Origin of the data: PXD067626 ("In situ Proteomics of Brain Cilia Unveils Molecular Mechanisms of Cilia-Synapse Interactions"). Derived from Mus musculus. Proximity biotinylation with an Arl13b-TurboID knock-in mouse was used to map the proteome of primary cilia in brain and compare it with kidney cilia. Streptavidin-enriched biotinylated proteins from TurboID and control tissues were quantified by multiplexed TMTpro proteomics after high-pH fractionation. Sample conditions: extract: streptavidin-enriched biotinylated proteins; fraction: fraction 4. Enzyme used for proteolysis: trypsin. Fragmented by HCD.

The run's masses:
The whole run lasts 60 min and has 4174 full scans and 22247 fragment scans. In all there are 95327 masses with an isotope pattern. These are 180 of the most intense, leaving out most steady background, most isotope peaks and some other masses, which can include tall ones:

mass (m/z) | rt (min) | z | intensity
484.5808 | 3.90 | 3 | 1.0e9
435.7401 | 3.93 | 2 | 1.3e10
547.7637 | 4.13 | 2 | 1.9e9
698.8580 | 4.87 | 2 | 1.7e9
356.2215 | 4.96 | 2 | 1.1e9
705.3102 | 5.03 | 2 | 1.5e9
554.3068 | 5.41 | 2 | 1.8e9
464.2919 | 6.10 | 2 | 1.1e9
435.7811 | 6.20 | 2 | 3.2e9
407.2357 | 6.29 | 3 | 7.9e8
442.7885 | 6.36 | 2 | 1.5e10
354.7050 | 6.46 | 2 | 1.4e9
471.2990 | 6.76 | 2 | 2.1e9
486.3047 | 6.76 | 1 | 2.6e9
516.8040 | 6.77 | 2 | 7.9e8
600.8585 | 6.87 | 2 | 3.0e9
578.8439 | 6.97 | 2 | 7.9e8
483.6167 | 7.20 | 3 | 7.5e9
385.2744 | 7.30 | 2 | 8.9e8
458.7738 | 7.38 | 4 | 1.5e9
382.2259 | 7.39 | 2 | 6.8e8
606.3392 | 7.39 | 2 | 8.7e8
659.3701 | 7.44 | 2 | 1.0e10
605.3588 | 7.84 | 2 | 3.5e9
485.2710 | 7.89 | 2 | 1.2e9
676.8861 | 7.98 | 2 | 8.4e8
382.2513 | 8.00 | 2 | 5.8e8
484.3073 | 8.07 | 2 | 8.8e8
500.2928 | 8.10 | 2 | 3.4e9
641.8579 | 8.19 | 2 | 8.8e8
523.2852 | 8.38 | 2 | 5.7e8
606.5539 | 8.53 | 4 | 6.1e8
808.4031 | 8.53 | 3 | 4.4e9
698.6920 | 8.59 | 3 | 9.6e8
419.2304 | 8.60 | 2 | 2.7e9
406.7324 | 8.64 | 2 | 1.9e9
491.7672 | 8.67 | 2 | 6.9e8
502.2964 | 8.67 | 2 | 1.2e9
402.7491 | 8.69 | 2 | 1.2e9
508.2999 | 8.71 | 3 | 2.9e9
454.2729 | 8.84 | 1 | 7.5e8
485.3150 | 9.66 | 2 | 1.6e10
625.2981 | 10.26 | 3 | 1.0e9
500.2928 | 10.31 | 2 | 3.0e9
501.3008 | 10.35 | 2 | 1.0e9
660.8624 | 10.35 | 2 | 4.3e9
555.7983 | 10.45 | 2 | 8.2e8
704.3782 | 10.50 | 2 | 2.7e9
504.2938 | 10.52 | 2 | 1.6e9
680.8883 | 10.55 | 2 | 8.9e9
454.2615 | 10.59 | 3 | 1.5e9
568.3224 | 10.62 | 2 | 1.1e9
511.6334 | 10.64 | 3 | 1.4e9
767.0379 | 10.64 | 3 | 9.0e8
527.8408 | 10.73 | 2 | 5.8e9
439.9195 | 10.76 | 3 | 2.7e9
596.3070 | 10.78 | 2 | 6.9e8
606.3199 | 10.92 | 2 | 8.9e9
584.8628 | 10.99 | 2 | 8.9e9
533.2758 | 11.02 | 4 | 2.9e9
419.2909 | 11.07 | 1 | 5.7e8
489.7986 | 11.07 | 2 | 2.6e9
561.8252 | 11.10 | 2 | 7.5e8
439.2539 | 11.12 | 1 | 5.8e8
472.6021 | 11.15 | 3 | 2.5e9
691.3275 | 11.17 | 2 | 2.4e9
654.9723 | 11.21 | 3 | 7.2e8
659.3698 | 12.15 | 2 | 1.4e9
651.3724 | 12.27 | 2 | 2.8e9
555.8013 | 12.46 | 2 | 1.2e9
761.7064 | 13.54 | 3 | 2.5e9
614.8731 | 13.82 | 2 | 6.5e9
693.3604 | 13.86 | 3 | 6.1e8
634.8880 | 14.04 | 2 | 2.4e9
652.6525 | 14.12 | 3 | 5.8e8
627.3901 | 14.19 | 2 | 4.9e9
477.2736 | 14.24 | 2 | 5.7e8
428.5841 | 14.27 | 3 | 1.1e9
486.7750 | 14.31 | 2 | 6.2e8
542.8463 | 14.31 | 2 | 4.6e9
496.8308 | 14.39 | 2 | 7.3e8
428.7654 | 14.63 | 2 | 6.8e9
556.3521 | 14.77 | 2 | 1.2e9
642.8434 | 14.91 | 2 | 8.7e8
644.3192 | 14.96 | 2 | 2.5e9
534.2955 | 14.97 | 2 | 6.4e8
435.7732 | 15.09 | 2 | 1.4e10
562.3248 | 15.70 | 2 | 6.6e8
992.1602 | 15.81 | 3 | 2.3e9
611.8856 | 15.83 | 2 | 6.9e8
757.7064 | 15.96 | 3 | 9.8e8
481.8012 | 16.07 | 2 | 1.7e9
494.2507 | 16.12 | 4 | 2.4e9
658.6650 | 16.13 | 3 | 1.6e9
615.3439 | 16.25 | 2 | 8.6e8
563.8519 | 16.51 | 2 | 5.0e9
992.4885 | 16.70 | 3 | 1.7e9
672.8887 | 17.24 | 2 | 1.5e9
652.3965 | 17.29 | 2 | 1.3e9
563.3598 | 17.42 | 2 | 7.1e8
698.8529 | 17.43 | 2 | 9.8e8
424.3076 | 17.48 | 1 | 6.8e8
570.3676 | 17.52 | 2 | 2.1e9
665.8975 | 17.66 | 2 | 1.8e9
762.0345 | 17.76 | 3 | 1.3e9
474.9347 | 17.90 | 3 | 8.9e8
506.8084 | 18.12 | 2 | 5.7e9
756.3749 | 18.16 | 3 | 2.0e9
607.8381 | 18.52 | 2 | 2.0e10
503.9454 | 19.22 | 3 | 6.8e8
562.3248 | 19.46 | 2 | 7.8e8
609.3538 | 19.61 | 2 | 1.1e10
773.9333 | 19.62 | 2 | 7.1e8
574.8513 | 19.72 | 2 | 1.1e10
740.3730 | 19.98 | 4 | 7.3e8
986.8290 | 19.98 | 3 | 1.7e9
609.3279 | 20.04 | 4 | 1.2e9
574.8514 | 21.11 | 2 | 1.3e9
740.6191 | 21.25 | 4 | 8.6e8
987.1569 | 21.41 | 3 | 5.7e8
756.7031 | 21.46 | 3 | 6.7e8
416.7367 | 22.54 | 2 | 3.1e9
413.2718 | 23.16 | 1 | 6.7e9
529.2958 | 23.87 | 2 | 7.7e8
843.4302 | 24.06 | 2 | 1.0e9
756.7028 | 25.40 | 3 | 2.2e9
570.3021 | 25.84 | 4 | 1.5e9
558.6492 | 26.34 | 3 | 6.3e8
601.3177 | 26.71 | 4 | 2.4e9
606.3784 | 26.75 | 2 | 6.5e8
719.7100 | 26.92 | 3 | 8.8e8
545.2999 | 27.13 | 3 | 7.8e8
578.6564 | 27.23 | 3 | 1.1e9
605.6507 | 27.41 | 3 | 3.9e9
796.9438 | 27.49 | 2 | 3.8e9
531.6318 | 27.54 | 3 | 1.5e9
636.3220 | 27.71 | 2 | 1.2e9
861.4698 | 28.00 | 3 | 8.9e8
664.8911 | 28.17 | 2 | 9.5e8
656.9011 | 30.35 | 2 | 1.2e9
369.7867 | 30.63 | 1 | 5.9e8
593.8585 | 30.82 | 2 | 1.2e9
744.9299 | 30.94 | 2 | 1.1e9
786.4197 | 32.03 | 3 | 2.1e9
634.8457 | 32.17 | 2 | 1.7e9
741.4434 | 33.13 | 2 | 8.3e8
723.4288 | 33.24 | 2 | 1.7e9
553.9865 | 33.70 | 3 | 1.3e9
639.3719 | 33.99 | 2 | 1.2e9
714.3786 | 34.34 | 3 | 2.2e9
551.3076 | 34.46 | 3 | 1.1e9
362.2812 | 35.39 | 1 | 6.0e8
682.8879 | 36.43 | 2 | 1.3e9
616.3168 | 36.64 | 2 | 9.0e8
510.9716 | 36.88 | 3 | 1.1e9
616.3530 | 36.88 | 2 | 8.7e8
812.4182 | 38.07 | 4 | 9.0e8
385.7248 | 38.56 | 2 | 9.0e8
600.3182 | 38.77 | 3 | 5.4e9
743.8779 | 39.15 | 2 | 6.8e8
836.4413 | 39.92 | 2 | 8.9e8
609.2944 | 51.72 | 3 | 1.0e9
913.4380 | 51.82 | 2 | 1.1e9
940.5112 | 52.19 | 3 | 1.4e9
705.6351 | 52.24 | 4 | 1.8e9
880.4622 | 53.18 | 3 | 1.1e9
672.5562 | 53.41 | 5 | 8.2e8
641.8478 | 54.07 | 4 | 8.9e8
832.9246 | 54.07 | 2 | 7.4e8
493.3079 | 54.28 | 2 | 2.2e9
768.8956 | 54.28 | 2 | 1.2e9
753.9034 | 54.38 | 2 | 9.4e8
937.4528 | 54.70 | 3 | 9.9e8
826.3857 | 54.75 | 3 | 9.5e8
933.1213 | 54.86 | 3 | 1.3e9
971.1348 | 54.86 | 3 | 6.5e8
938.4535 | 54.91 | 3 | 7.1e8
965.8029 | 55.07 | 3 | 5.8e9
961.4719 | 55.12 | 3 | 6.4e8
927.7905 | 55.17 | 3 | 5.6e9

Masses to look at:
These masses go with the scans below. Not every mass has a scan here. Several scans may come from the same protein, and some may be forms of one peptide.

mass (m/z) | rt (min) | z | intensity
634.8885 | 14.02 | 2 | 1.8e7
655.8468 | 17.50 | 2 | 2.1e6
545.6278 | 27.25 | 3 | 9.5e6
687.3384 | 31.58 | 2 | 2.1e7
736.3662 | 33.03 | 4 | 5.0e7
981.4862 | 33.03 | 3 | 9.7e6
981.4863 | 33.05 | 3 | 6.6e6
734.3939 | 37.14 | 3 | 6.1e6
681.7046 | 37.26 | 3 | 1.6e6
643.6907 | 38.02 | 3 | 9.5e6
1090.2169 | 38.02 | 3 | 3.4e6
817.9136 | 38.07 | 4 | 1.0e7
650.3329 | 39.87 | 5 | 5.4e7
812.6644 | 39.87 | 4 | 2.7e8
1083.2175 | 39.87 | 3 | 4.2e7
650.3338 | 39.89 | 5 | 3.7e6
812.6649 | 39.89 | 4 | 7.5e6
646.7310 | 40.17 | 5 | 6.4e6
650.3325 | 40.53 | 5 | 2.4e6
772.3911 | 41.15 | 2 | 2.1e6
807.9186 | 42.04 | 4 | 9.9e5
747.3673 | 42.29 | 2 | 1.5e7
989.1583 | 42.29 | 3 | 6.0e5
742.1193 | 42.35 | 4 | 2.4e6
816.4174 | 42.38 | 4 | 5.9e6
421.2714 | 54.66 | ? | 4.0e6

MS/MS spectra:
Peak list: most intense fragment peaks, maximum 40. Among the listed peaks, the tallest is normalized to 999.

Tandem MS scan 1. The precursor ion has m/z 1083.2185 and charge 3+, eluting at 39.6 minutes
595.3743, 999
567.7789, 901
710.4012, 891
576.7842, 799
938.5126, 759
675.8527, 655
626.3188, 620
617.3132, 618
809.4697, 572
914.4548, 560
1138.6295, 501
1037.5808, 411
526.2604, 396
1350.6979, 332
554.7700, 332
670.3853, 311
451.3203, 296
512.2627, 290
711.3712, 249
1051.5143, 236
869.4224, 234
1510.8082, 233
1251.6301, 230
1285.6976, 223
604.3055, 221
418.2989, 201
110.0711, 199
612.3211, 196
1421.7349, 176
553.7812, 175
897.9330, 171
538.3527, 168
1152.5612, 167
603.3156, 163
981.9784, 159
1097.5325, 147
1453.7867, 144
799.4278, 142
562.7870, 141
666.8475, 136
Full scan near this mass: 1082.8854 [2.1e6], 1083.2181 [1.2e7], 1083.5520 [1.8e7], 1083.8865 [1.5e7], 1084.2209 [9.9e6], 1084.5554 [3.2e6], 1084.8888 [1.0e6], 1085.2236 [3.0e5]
Fragment assignments: imm H at 110.0711, b1 at 418.2989, y1 at 451.3203, b6²⁺ at 526.2604, y2 at 538.3527, b7-H2O²⁺ at 567.7789, b7²⁺ at 576.7842, y3 at 595.3743, b8-H2O²⁺ at 617.3132, b8²⁺ at 626.3188, b9-H2O²⁺ at 666.8475, b3 at 670.3853, b9²⁺ at 675.8527, y4 at 710.4012, b10²⁺ at 711.3712, b4 at 799.4278, y5 at 809.4697, b13²⁺ at 869.4224, b14²⁺ at 897.9330, b5 at 914.4548, y6 at 938.5126, b16²⁺ at 981.9784, y7 at 1037.5808, b6 at 1051.5143, b18-NH3²⁺ at 1097.5325, y8 at 1138.6295, b7 at 1152.5612, b8 at 1251.6301, y9 at 1285.6976, b9 at 1350.6979, b10 at 1421.7349, y11 at 1453.7867, y12 at 1510.8082
Match: (tmtpro)-LHDEDHTVVASNN(deam)GPAFTVEVDGSK(tmtpro)
Probability correct: 0.95
Other candidates: (tmtpro)-LHDEDHTVVASN(deam)NGPAFTVEVDGSK(tmtpro) (prob. 0.05)

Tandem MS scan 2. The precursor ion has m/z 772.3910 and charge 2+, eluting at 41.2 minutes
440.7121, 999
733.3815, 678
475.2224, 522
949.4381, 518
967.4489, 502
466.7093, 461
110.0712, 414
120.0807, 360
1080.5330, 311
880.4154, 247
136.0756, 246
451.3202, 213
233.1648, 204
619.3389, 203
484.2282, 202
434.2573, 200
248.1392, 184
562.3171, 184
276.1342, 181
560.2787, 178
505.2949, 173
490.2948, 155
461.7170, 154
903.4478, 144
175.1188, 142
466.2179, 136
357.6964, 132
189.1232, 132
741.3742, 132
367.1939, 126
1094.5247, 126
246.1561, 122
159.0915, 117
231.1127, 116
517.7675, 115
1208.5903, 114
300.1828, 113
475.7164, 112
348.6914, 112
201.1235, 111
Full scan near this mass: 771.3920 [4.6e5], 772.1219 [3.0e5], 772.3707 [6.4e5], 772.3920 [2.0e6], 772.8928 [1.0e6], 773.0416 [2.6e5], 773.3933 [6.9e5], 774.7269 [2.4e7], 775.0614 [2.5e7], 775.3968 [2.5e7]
Fragment assignments: imm F at 120.0807, y2 at 189.1232, b1 at 434.2573, b2 at 505.2949, b3 at 562.3171, b4 at 619.3389, b5 at 733.3815, b6 at 880.4154, b7-CH4SO at 903.4478, b7-H2O at 949.4381, b7 at 967.4489, b8 at 1080.5330, b9 at 1208.5903
Match: (tmtpro)-EAGGNM(ox)SIQFLG
Probability correct: 0.99
Other candidates: nothing close

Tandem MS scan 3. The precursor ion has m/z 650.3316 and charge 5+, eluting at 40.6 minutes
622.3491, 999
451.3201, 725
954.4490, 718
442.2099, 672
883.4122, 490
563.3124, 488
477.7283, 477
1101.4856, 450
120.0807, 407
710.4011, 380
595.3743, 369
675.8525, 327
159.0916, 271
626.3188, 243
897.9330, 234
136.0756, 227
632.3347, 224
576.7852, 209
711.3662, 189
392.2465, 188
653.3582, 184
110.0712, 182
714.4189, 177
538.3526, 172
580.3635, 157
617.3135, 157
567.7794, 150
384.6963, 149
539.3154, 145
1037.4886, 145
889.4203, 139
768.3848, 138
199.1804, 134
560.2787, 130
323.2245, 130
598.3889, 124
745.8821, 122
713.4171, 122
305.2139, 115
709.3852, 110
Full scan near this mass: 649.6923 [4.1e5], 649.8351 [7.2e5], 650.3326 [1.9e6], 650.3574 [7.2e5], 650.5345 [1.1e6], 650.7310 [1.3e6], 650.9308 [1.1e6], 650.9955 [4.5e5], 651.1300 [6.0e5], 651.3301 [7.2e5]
Same neutral mass as scan 1, at another charge. Shared peaks include that scan's b8²⁺, b9²⁺, b10²⁺, b14²⁺, y1, y2, y3 and y4.
Fragment assignments: imm H at 110.0712, imm F at 120.0807, cleaved tag at 305.2139, y1 at 451.3201, y2 at 538.3526, b7-H2O²⁺ at 567.7794, b7²⁺ at 576.7852, y3 at 595.3743, b8-H2O²⁺ at 617.3135, b8²⁺ at 626.3188, b9²⁺ at 675.8525, y4 at 710.4011, b10²⁺ at 711.3662, b11-H2O²⁺ at 745.8821, b14-NH3²⁺ at 889.4203, b14²⁺ at 897.9330
Match: (tmtpro)-LHDEDHTVVASNN(deam)GPAFTVEVDGSK(tmtpro)
Probability correct: 0.70
Other candidates: (tmtpro)-LHDEDHTVVASN(deam)NGPAFTVEVDGSK(tmtpro) (prob. 0.15); another sequence or form (prob. 0.15)

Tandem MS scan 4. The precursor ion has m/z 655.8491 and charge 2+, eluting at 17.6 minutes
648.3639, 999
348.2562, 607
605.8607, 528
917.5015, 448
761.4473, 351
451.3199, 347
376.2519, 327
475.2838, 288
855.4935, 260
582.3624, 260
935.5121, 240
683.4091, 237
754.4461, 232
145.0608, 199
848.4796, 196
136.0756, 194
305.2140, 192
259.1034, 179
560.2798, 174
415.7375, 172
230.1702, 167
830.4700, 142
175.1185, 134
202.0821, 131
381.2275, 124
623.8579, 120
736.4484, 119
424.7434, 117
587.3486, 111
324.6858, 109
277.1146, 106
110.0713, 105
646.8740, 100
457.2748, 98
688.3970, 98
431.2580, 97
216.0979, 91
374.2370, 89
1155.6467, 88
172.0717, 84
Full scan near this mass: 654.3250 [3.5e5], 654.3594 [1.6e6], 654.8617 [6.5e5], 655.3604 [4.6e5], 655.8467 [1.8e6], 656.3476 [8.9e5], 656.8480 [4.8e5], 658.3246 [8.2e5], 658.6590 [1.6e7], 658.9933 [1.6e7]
Fragment assignments: y2-H2O at 145.0608, internal-GGG at 172.0717, y3-H2O at 202.0821, internal-TGG at 216.0979, y4-H2O at 259.1034, y4 at 277.1146, cleaved tag at 305.2140, a1 at 348.2562, b1 at 376.2519, b5 at 648.3639, b6 at 761.4473, b7-H2O at 830.4700, b7 at 848.4796, b8-H2O at 917.5015, b8 at 935.5121
Match: (tmtpro)-ATGGGLSSVGGGS
Probability correct: 0.99
Other candidates: nothing close

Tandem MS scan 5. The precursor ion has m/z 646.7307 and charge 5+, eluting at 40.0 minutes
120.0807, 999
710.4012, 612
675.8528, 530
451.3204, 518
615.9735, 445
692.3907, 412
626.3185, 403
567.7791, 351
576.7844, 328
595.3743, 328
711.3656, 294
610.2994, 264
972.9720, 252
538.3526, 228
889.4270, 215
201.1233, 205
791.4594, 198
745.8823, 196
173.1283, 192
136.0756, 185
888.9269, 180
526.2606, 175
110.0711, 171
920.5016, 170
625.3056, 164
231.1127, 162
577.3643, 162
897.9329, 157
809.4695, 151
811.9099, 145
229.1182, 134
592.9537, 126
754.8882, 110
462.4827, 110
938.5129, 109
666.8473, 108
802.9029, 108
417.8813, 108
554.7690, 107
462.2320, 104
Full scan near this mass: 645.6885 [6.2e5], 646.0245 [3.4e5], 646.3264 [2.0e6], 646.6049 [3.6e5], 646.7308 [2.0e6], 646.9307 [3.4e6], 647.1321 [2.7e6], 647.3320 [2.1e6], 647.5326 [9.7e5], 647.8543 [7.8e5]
Compared with scan 1, this peptide measures about 18.02 Da lighter. Shared peaks include that scan's b9²⁺, b10²⁺, y1, y2, y3, y4, y5 and y6. Moved by the same mass, divided by the ion's charge: scan 1's b14²⁺ to 888.9269, b16²⁺ to 972.9720.
Fragment assignments: imm H at 110.0711, imm F at 120.0807, internal-TV-CO at 173.1283, internal-TV at 201.1233, internal-VE at 229.1182, b8³⁺ at 417.8813, y1 at 451.3204, b6²⁺ at 526.2606, y2 at 538.3526, b7-H2O²⁺ at 567.7791, b7²⁺ at 576.7844, y3-H2O at 577.3643, b14³⁺ at 592.9537, y3 at 595.3743, b15³⁺ at 625.3056, b8²⁺ at 626.3185, b9-H2O²⁺ at 666.8473, b9²⁺ at 675.8528, y4-H2O at 692.3907, y4 at 710.4012, b10²⁺ at 711.3656, b11-H2O²⁺ at 745.8823, b11²⁺ at 754.8882, y5-H2O at 791.4594, b12-H2O²⁺ at 802.9029, y5 at 809.4695, b12²⁺ at 811.9099, b14²⁺ at 888.9269, b14²⁺ M+1 at 889.4270, y6-H2O at 920.5016, y6 at 938.5129, b16²⁺ at 972.9720
Match: (tmtpro)-LHDEDHTVVASNN(-nh3)GPAFTVEVDGSK(tmtpro)
Probability correct: 0.65
Other candidates: (tmtpro)-LHDEDHTVVASN(-nh3)NGPAFTVEVDGSK(tmtpro) (prob. 0.05); another sequence or form (prob. 0.30)

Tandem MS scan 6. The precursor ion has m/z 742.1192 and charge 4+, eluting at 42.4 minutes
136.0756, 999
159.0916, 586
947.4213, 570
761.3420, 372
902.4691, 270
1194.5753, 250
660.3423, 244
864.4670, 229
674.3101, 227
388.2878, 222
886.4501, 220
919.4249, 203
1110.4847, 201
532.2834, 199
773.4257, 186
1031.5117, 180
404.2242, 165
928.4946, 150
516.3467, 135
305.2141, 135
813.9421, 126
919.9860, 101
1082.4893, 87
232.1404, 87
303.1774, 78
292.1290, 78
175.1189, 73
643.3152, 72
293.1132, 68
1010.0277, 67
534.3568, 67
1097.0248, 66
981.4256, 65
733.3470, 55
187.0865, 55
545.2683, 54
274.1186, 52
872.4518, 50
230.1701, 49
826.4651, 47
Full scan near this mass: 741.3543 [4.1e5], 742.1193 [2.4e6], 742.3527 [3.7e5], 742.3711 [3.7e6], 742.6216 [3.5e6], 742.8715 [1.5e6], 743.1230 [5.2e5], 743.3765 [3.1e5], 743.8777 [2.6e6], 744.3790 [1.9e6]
Fragment assignments: imm Y at 136.0756, imm W at 159.0916, y1 at 175.1189, y2 at 232.1404, internal-SW at 274.1186, internal-YQ at 292.1290, internal-YE at 293.1132, y3 at 303.1774, cleaved tag at 305.2141, y4 at 404.2242, internal-TK(tmtpro)-H2O at 516.3467, y5 at 532.2834, internal-TK(tmtpro) at 534.3568, b5 at 545.2683, y6-NH3 at 643.3152, y6 at 660.3423, b6 at 674.3101, a7 at 733.3470, b7 at 761.3420, y7 at 773.4257, y11²⁺ at 813.9421, internal-TK(tmtpro)YE at 826.4651, y12²⁺ at 864.4670, b12²⁺ at 886.4501, y8 at 902.4691, a8 at 919.4249, y13-NH3²⁺ at 919.9860, y13²⁺ at 928.4946, b8 at 947.4213, y14²⁺ at 1010.0277, y9 at 1031.5117, a9 at 1082.4893, b15²⁺ at 1097.0248, b9 at 1110.4847, y10 at 1194.5753
Match: SRTEAESWYQTK(tmtpro)YEELQQTAGR
Probability correct: 0.99
Other candidates: nothing close

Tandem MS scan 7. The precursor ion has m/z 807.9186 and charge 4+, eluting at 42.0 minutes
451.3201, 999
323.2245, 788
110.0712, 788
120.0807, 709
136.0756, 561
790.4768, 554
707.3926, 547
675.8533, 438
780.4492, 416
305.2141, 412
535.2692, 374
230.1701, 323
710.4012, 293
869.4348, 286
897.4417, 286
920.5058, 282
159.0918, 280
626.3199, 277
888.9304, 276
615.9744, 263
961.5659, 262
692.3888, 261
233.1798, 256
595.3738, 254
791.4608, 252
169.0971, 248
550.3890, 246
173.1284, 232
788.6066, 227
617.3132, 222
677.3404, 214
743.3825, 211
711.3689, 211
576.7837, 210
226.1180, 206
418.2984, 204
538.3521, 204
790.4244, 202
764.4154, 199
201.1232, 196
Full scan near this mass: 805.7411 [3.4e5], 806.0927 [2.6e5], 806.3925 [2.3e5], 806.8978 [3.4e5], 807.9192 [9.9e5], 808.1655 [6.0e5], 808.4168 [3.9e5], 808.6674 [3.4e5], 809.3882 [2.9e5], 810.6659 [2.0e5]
Against scan 1, the neutral mass is about 18.99 Da lighter. Recurring here: that scan's b1, b7²⁺, b8²⁺, b9²⁺, b10²⁺, y1, y2 and y3.
Fragment assignments: imm H at 110.0712, imm F at 120.0807, internal-PA at 169.0971, internal-TV-CO at 173.1284, internal-TV at 201.1232, internal-GPA at 226.1180, cleaved tag at 305.2141, b1 at 418.2984, y1 at 451.3201, y2 at 538.3521, b7²⁺ at 576.7837, y3 at 595.3738, b8-H2O²⁺ at 617.3132, b8²⁺ at 626.3199, b9²⁺ at 675.8533, y4 at 692.3888, b10²⁺ at 711.3689, y5 at 791.4608, b14-NH3²⁺ at 888.9304, b14²⁺ at 897.4417, y6 at 920.5058
Match: (tmtpro)-LHDEDHTVVASNNGPAFTVEVD(-h2o)GSK(tmtpro)
Probability correct: 0.80
Other candidates: another sequence or form (prob. 0.20)

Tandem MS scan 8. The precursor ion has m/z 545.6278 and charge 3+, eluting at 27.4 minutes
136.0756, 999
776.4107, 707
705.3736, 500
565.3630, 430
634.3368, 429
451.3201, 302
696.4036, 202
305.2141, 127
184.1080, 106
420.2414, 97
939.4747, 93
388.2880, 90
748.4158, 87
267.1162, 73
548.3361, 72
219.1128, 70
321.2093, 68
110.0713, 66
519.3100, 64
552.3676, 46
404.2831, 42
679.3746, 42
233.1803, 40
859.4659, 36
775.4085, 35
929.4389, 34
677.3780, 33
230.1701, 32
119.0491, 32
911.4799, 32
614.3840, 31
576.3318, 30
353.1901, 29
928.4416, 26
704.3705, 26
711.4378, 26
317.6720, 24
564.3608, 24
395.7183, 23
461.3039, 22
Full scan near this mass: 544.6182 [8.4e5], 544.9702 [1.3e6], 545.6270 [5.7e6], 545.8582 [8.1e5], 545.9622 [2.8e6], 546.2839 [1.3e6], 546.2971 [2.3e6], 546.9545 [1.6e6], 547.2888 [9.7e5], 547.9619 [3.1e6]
Fragment assignments: imm Y at 136.0756, cleaved tag at 305.2141, b1 at 420.2414, y1 at 451.3201, b2 at 519.3100, y2-NH3 at 548.3361, y2 at 565.3630, b3 at 634.3368, a4 at 677.3780, y3-NH3 at 679.3746, y3 at 696.4036, b4 at 705.3736, a5 at 748.4158, b5 at 776.4107, y4 at 859.4659, a6 at 911.4799, b6 at 939.4747
Match: (tmtpro)-DVDAAYMNK(tmtpro)
Probability correct: 0.99
Other candidates: nothing close

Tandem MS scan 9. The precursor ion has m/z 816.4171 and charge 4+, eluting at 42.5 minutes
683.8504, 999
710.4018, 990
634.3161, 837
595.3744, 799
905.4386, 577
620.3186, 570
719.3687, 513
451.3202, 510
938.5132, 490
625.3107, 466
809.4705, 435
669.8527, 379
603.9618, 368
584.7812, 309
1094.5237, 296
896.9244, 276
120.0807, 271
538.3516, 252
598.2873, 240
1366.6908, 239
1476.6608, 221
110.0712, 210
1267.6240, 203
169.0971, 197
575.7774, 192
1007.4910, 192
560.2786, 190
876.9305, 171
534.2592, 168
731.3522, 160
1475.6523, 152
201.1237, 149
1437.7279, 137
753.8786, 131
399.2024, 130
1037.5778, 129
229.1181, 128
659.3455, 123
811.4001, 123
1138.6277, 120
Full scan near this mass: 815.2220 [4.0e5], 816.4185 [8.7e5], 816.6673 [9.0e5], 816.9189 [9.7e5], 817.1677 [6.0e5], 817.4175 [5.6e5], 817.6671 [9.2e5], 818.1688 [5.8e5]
Fragment assignments: imm H at 110.0712, imm F at 120.0807, internal-PA at 169.0971, internal-TV at 201.1237, internal-VE at 229.1181, y1 at 451.3202, b6²⁺ at 534.2592, y2 at 538.3516, b7-H2O²⁺ at 575.7774, b7²⁺ at 584.7812, y3 at 595.3744, b14³⁺ at 603.9618, b8-H2O²⁺ at 625.3107, b8²⁺ at 634.3161, b9²⁺ at 683.8504, y4 at 710.4018, b10²⁺ at 719.3687, b11-H2O²⁺ at 753.8786, y5 at 809.4705, b12-NH3²⁺ at 811.4001, b13²⁺ at 876.9305, b14-NH3²⁺ at 896.9244, b14²⁺ at 905.4386, y6 at 938.5132, y7 at 1037.5778, y8 at 1138.6277, b8 at 1267.6240, b9 at 1366.6908, b10 at 1437.7279
Match: (tmtpro)-LHDEDH(ox)TVVASNNGPAFTVEVDGSK(tmtpro)
Probability correct: 0.35
Other candidates: (tmtpro)-LH(ox)DEDHTVVASNNGPAFTVEVDGSK(tmtpro) (prob. 0.35); another sequence or form (prob. 0.30)

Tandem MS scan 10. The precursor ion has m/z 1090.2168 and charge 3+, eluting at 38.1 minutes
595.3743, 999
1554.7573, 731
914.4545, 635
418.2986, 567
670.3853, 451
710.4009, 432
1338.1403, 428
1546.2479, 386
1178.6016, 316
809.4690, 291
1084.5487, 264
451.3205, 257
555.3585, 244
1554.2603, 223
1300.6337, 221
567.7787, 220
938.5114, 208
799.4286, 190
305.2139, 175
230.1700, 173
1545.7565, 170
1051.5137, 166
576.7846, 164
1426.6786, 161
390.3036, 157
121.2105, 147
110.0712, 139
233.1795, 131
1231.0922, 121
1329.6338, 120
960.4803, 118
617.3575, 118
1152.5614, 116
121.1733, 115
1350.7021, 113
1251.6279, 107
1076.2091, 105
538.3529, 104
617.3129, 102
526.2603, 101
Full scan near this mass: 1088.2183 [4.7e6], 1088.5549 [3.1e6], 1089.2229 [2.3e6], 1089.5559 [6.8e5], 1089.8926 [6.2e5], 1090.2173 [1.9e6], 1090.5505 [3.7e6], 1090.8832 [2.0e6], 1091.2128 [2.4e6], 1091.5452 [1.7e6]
Against scan 1, this peptide measures about 20.99 Da heavier. The peaks in common include scan 1's b7²⁺, b8, b9, y1, y2, y3, y4 and y5.
Fragment assignments: imm H at 110.0712, cleaved tag at 305.2139, a1 at 390.3036, b1 at 418.2986, y1 at 451.3205, b6²⁺ at 526.2603, y2 at 538.3529, b2 at 555.3585, b7-H2O²⁺ at 567.7787, b7²⁺ at 576.7846, y3 at 595.3743, b8-H2O²⁺ at 617.3129, b3 at 670.3853, y4 at 710.4009, b4 at 799.4286, y5 at 809.4690, b5 at 914.4545, b6 at 1051.5137, p-NH3³⁺ at 1084.5487, b7 at 1152.5614, b8 at 1251.6279, b9 at 1350.7021
Match: (tmtpro)-LHDEDHTVVASNNGPAFTVEVDGSK(tmtpro) and a sodium ion in place of a proton (+21.982 Da), position not fixed by the fragments
Probability correct: 0.90
Other candidates: nothing close

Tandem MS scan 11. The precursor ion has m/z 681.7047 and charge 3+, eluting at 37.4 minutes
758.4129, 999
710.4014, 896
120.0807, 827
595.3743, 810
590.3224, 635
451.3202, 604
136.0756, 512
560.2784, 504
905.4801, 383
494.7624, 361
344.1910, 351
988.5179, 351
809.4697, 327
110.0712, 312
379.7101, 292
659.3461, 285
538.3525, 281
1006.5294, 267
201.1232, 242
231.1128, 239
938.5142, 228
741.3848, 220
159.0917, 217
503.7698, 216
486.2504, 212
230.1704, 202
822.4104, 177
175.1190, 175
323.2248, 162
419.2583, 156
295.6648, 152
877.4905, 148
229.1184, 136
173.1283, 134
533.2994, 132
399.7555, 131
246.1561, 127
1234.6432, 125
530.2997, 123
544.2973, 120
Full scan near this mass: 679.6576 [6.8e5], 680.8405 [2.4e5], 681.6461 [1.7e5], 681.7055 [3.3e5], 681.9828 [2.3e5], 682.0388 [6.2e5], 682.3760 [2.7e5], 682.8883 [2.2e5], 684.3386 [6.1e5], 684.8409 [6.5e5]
Relative to scan 1, the neutral mass is about 1204.54 Da lighter. Shared peaks include scan 1's y1, y2, y3, y4, y5 and y6.
Fragment assignments: imm F at 120.0807, internal-TV-CO at 173.1283, internal-TV at 201.1232, internal-VE at 229.1184, b1 at 419.2583, y1 at 451.3202, b2 at 533.2994, y2 at 538.3525, b3 at 590.3224, y3 at 595.3743, y4 at 710.4014, b5-NH3 at 741.3848, b5 at 758.4129, y5 at 809.4697, a6 at 877.4905, b6 at 905.4801, y6 at 938.5142, b7-H2O at 988.5179, b7 at 1006.5294, b9 at 1234.6432
Match: (tmtpro)-NNGPAFTVEVDGSK(tmtpro)
Probability correct: 0.99
Other candidates: nothing close

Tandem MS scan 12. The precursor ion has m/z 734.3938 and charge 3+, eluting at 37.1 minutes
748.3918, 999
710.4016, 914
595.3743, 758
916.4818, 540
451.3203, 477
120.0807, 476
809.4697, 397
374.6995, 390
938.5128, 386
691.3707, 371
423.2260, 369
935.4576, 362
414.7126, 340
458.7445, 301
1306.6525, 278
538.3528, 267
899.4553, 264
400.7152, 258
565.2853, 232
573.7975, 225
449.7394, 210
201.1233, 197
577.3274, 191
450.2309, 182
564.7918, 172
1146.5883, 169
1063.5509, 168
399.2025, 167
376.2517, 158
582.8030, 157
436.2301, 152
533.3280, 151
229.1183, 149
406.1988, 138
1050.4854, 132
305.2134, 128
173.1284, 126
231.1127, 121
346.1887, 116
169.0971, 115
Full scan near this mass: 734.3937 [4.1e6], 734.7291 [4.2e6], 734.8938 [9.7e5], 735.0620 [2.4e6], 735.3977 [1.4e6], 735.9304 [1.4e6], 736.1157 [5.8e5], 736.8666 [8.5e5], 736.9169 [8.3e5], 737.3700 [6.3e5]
Compared with scan 11, this peptide measures about 158.07 Da heavier. Shared peaks include that scan's y1, y2, y3, y4, y5 and y6. Moved by the same mass: that scan's b1 to 577.3274 (b3 here), b2 to 691.3707 (b4 here), b3 to 748.3918 (b5 here), b5 to 916.4818 (b7 here), b6 to 1063.5509 (b8 here).
Fragment assignments: imm F at 120.0807, internal-PA at 169.0971, internal-TV-CO at 173.1284, internal-TV at 201.1233, internal-VE at 229.1183, cleaved tag at 305.2134, b1 at 376.2517, y1 at 451.3203, y2 at 538.3528, b3 at 577.3274, y3 at 595.3743, b4 at 691.3707, y4 at 710.4016, b5 at 748.3918, y5 at 809.4697, b7-NH3 at 899.4553, b7 at 916.4818, y6 at 938.5128, b8 at 1063.5509, b9-H2O at 1146.5883
Match: (tmtpro)-ASNNGPAFTVEVDGSK(tmtpro)
Probability correct: 0.99
Other candidates: nothing close

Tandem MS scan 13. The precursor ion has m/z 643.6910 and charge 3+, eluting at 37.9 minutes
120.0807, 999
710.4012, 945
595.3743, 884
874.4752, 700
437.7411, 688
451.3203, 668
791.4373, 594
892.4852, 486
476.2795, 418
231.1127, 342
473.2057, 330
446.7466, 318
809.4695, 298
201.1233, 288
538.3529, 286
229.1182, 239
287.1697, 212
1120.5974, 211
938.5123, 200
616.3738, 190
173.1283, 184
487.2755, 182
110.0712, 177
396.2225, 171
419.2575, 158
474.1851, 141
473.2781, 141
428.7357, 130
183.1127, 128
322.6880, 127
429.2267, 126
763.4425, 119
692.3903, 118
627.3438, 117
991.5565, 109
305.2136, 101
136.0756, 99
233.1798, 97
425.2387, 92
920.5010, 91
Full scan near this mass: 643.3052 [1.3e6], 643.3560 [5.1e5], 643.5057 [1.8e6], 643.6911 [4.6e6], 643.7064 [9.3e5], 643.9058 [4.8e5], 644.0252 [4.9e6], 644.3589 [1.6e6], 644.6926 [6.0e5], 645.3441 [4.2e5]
Compared with scan 11, this peptide measures about 114.04 Da lighter. Shared peaks include that scan's b1, y1, y2, y3, y4, y5 and y6. Moved by the same mass: scan 11's b3 to 476.2795 (b2 here), b6 to 791.4373 (b5 here), b7 to 892.4852 (b6 here), b9 to 1120.5974 (b8 here).
Fragment assignments: imm F at 120.0807, internal-TV-CO at 173.1283, internal-TV-H2O at 183.1127, internal-TV at 201.1233, internal-VE at 229.1182, cleaved tag at 305.2136, b1 at 419.2575, y1 at 451.3203, b2 at 476.2795, y2 at 538.3529, y3 at 595.3743, b4-NH3 at 627.3438, y4-H2O at 692.3903, y4 at 710.4012, a5 at 763.4425, b5 at 791.4373, y5 at 809.4695, b6-H2O at 874.4752, b6 at 892.4852, y6-H2O at 920.5010, y6 at 938.5123, b7 at 991.5565, b8 at 1120.5974
Match: (tmtpro)-NGPAFTVEVDGSK(tmtpro)
Probability correct: 0.99
Other candidates: nothing close

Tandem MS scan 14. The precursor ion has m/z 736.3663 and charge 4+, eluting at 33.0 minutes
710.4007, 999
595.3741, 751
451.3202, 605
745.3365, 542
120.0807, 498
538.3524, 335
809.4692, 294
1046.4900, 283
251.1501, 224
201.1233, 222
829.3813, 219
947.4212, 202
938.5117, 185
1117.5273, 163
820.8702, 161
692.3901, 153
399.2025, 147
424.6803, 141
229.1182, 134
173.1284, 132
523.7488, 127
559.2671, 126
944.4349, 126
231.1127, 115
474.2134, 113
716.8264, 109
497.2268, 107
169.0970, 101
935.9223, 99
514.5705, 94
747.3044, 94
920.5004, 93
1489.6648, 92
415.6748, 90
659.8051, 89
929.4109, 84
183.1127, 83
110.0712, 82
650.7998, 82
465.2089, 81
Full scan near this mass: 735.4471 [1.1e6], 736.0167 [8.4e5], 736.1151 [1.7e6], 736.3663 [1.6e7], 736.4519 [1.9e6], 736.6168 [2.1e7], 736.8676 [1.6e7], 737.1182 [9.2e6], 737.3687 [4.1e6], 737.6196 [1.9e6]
Compared with scan 1, this peptide measures about 305.20 Da lighter. Recurring here: that scan's y1, y2, y3, y4, y5 and y6. Shifted by that mass, divided by the ion's charge: scan 1's b13²⁺ to 716.8264, b14²⁺ to 745.3365, b16²⁺ to 829.3813.
Fragment assignments: imm H at 110.0712, imm F at 120.0807, internal-PA at 169.0970, internal-TV-CO at 173.1284, internal-TV-H2O at 183.1127, internal-TV at 201.1233, internal-VE at 229.1182, b2 at 251.1501, b7-H2O²⁺ at 415.6748, b7²⁺ at 424.6803, y1 at 451.3202, b8-H2O²⁺ at 465.2089, b8²⁺ at 474.2134, b14³⁺ at 497.2268, b9²⁺ at 523.7488, y2 at 538.3524, b10²⁺ at 559.2671, y3 at 595.3741, b12-H2O²⁺ at 650.7998, b12²⁺ at 659.8051, y4-H2O at 692.3901, y4 at 710.4007, b13²⁺ at 716.8264, b14²⁺ at 745.3365, b6 at 747.3044, y5 at 809.4692, b16-NH3²⁺ at 820.8702, b16²⁺ at 829.3813, y6-H2O at 920.5004, b8-H2O at 929.4109, y6 at 938.5117, b18-H2O²⁺ at 944.4349, b8 at 947.4212, b9 at 1046.4900, b10 at 1117.5273, b14 at 1489.6648
Match: LHDEDHTVVASNNGPAFTVEVDGSK(tmtpro)
Probability correct: 0.99
Other candidates: nothing close

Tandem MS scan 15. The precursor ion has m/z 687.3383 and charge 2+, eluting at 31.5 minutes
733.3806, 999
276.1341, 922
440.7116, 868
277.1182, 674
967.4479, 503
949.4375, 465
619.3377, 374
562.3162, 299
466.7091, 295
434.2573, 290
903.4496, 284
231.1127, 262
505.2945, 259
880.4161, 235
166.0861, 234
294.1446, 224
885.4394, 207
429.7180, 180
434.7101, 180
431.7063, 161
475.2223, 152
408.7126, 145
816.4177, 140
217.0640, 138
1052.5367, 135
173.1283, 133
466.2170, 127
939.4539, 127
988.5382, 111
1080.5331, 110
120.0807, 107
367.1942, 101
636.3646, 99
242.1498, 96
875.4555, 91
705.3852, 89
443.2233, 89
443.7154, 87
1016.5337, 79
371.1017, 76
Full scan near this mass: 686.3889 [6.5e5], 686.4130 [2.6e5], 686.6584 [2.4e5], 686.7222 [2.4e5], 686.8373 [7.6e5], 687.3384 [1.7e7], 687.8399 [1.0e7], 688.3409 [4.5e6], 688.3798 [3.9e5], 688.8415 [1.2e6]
Relative to scan 2, the neutral mass is about 170.11 Da lighter. The peaks in common include scan 2's b1, b2, b3, b4, b5, b6, b7 and b8.
Fragment assignments: imm F at 120.0807, y1 at 166.0861, internal-IQ at 242.1498, y2-H2O at 276.1341, y2-NH3 at 277.1182, y2 at 294.1446, b1 at 434.2573, b2 at 505.2945, b3 at 562.3162, b4 at 619.3377, a5 at 705.3852, b5 at 733.3806, b6-CH4SO at 816.4177, b6 at 880.4161, b7-CH4SO at 903.4496, a7 at 939.4539, b7-H2O at 949.4375, b7 at 967.4479, b8-CH4SO at 1016.5337, a8 at 1052.5367, b8 at 1080.5331
Match: (tmtpro)-EAGGNM(ox)SIQF
Probability correct: 0.99
Other candidates: nothing close

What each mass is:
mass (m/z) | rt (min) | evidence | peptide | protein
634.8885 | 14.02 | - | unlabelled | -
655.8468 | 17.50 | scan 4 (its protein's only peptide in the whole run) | (tmtpro)-ATGGGLSSVGGGS | KRT6B of Homo sapiens (or a close relative), a contaminant (rests on one peptide)
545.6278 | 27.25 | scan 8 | (tmtpro)-DVDAAYMNK(tmtpro) | Krt5 (or a close relative), a contaminant
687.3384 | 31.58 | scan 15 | (tmtpro)-EAGGNM(ox)SIQF | Pcca
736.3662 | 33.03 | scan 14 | LHDEDHTVVASNNGPAFTVEVDGSK(tmtpro) | Pcca
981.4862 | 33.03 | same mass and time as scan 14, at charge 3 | LHDEDHTVVASNNGPAFTVEVDGSK(tmtpro) | Pcca
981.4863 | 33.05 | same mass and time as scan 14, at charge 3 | LHDEDHTVVASNNGPAFTVEVDGSK(tmtpro) | Pcca
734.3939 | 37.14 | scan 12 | (tmtpro)-ASNNGPAFTVEVDGSK(tmtpro) | Pcca
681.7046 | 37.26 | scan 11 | (tmtpro)-NNGPAFTVEVDGSK(tmtpro) | Pcca
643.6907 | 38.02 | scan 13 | (tmtpro)-NGPAFTVEVDGSK(tmtpro) | Pcca
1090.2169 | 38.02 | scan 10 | (tmtpro)-LHDEDHTVVASNNGPAFTVEVDGSK(tmtpro) with a sodium ion in place of a proton (+21.982 Da); the site is not settled | Pcca
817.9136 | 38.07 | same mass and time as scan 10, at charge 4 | (tmtpro)-LHDEDHTVVASNNGPAFTVEVDGSK(tmtpro) and a sodium ion in place of a proton (+21.982 Da), position not fixed by the fragments | Pcca
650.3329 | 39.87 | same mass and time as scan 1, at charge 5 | (tmtpro)-LHDEDHTVVASNN(deam)GPAFTVEVDGSK(tmtpro) (site uncertain) | Pcca
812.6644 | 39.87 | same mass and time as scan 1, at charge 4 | (tmtpro)-LHDEDHTVVASNN(deam)GPAFTVEVDGSK(tmtpro) (site uncertain) | Pcca
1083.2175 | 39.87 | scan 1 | (tmtpro)-LHDEDHTVVASNN(deam)GPAFTVEVDGSK(tmtpro) (site uncertain) | Pcca
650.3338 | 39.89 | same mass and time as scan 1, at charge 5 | (tmtpro)-LHDEDHTVVASNN(deam)GPAFTVEVDGSK(tmtpro) (site uncertain) | Pcca
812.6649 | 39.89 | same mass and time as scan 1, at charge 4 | (tmtpro)-LHDEDHTVVASNN(deam)GPAFTVEVDGSK(tmtpro) (site uncertain) | Pcca
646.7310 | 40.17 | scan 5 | (tmtpro)-LHDEDHTVVASNN(-nh3)GPAFTVEVDGSK(tmtpro) (uncertain) | Pcca, if the peptide is right
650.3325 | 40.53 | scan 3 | (tmtpro)-LHDEDHTVVASNN(deam)GPAFTVEVDGSK(tmtpro) (site uncertain) | Pcca
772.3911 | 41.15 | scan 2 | (tmtpro)-EAGGNM(ox)SIQFLG | Pcca
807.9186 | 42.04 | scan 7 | (tmtpro)-LHDEDHTVVASNNGPAFTVEVD(-h2o)GSK(tmtpro) (uncertain) | Pcca, if the peptide is right
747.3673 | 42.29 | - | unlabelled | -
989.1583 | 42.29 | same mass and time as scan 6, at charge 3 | SRTEAESWYQTK(tmtpro)YEELQQTAGR | Krt5 (or a close relative), a contaminant
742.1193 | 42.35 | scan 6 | SRTEAESWYQTK(tmtpro)YEELQQTAGR | Krt5 (or a close relative), a contaminant
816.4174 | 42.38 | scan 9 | (tmtpro)-LHDEDH(ox)TVVASNNGPAFTVEVDGSK(tmtpro) (only a guess) | Pcca, if the peptide is right
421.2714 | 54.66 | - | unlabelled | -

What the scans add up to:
- Scans 1, 2, 3, 10, 11, 12, 13, 14 and 15: 6 peptides of Propionyl-CoA carboxylase alpha chain, mitochondrial (Pcca, Q91ZA3). These scans cover residues 561-585 and 616-627 of its 724 residues. Scans 5, 7 and 9 may belong here too.
- Scans 6 and 8: 2 peptides of Keratin, type II cytoskeletal 5 (Krt5, Q922U2), a common contaminant. These scans cover residues 272-280 and 347-368 of its 580 residues. 1 of the peptides could also come from a close relative.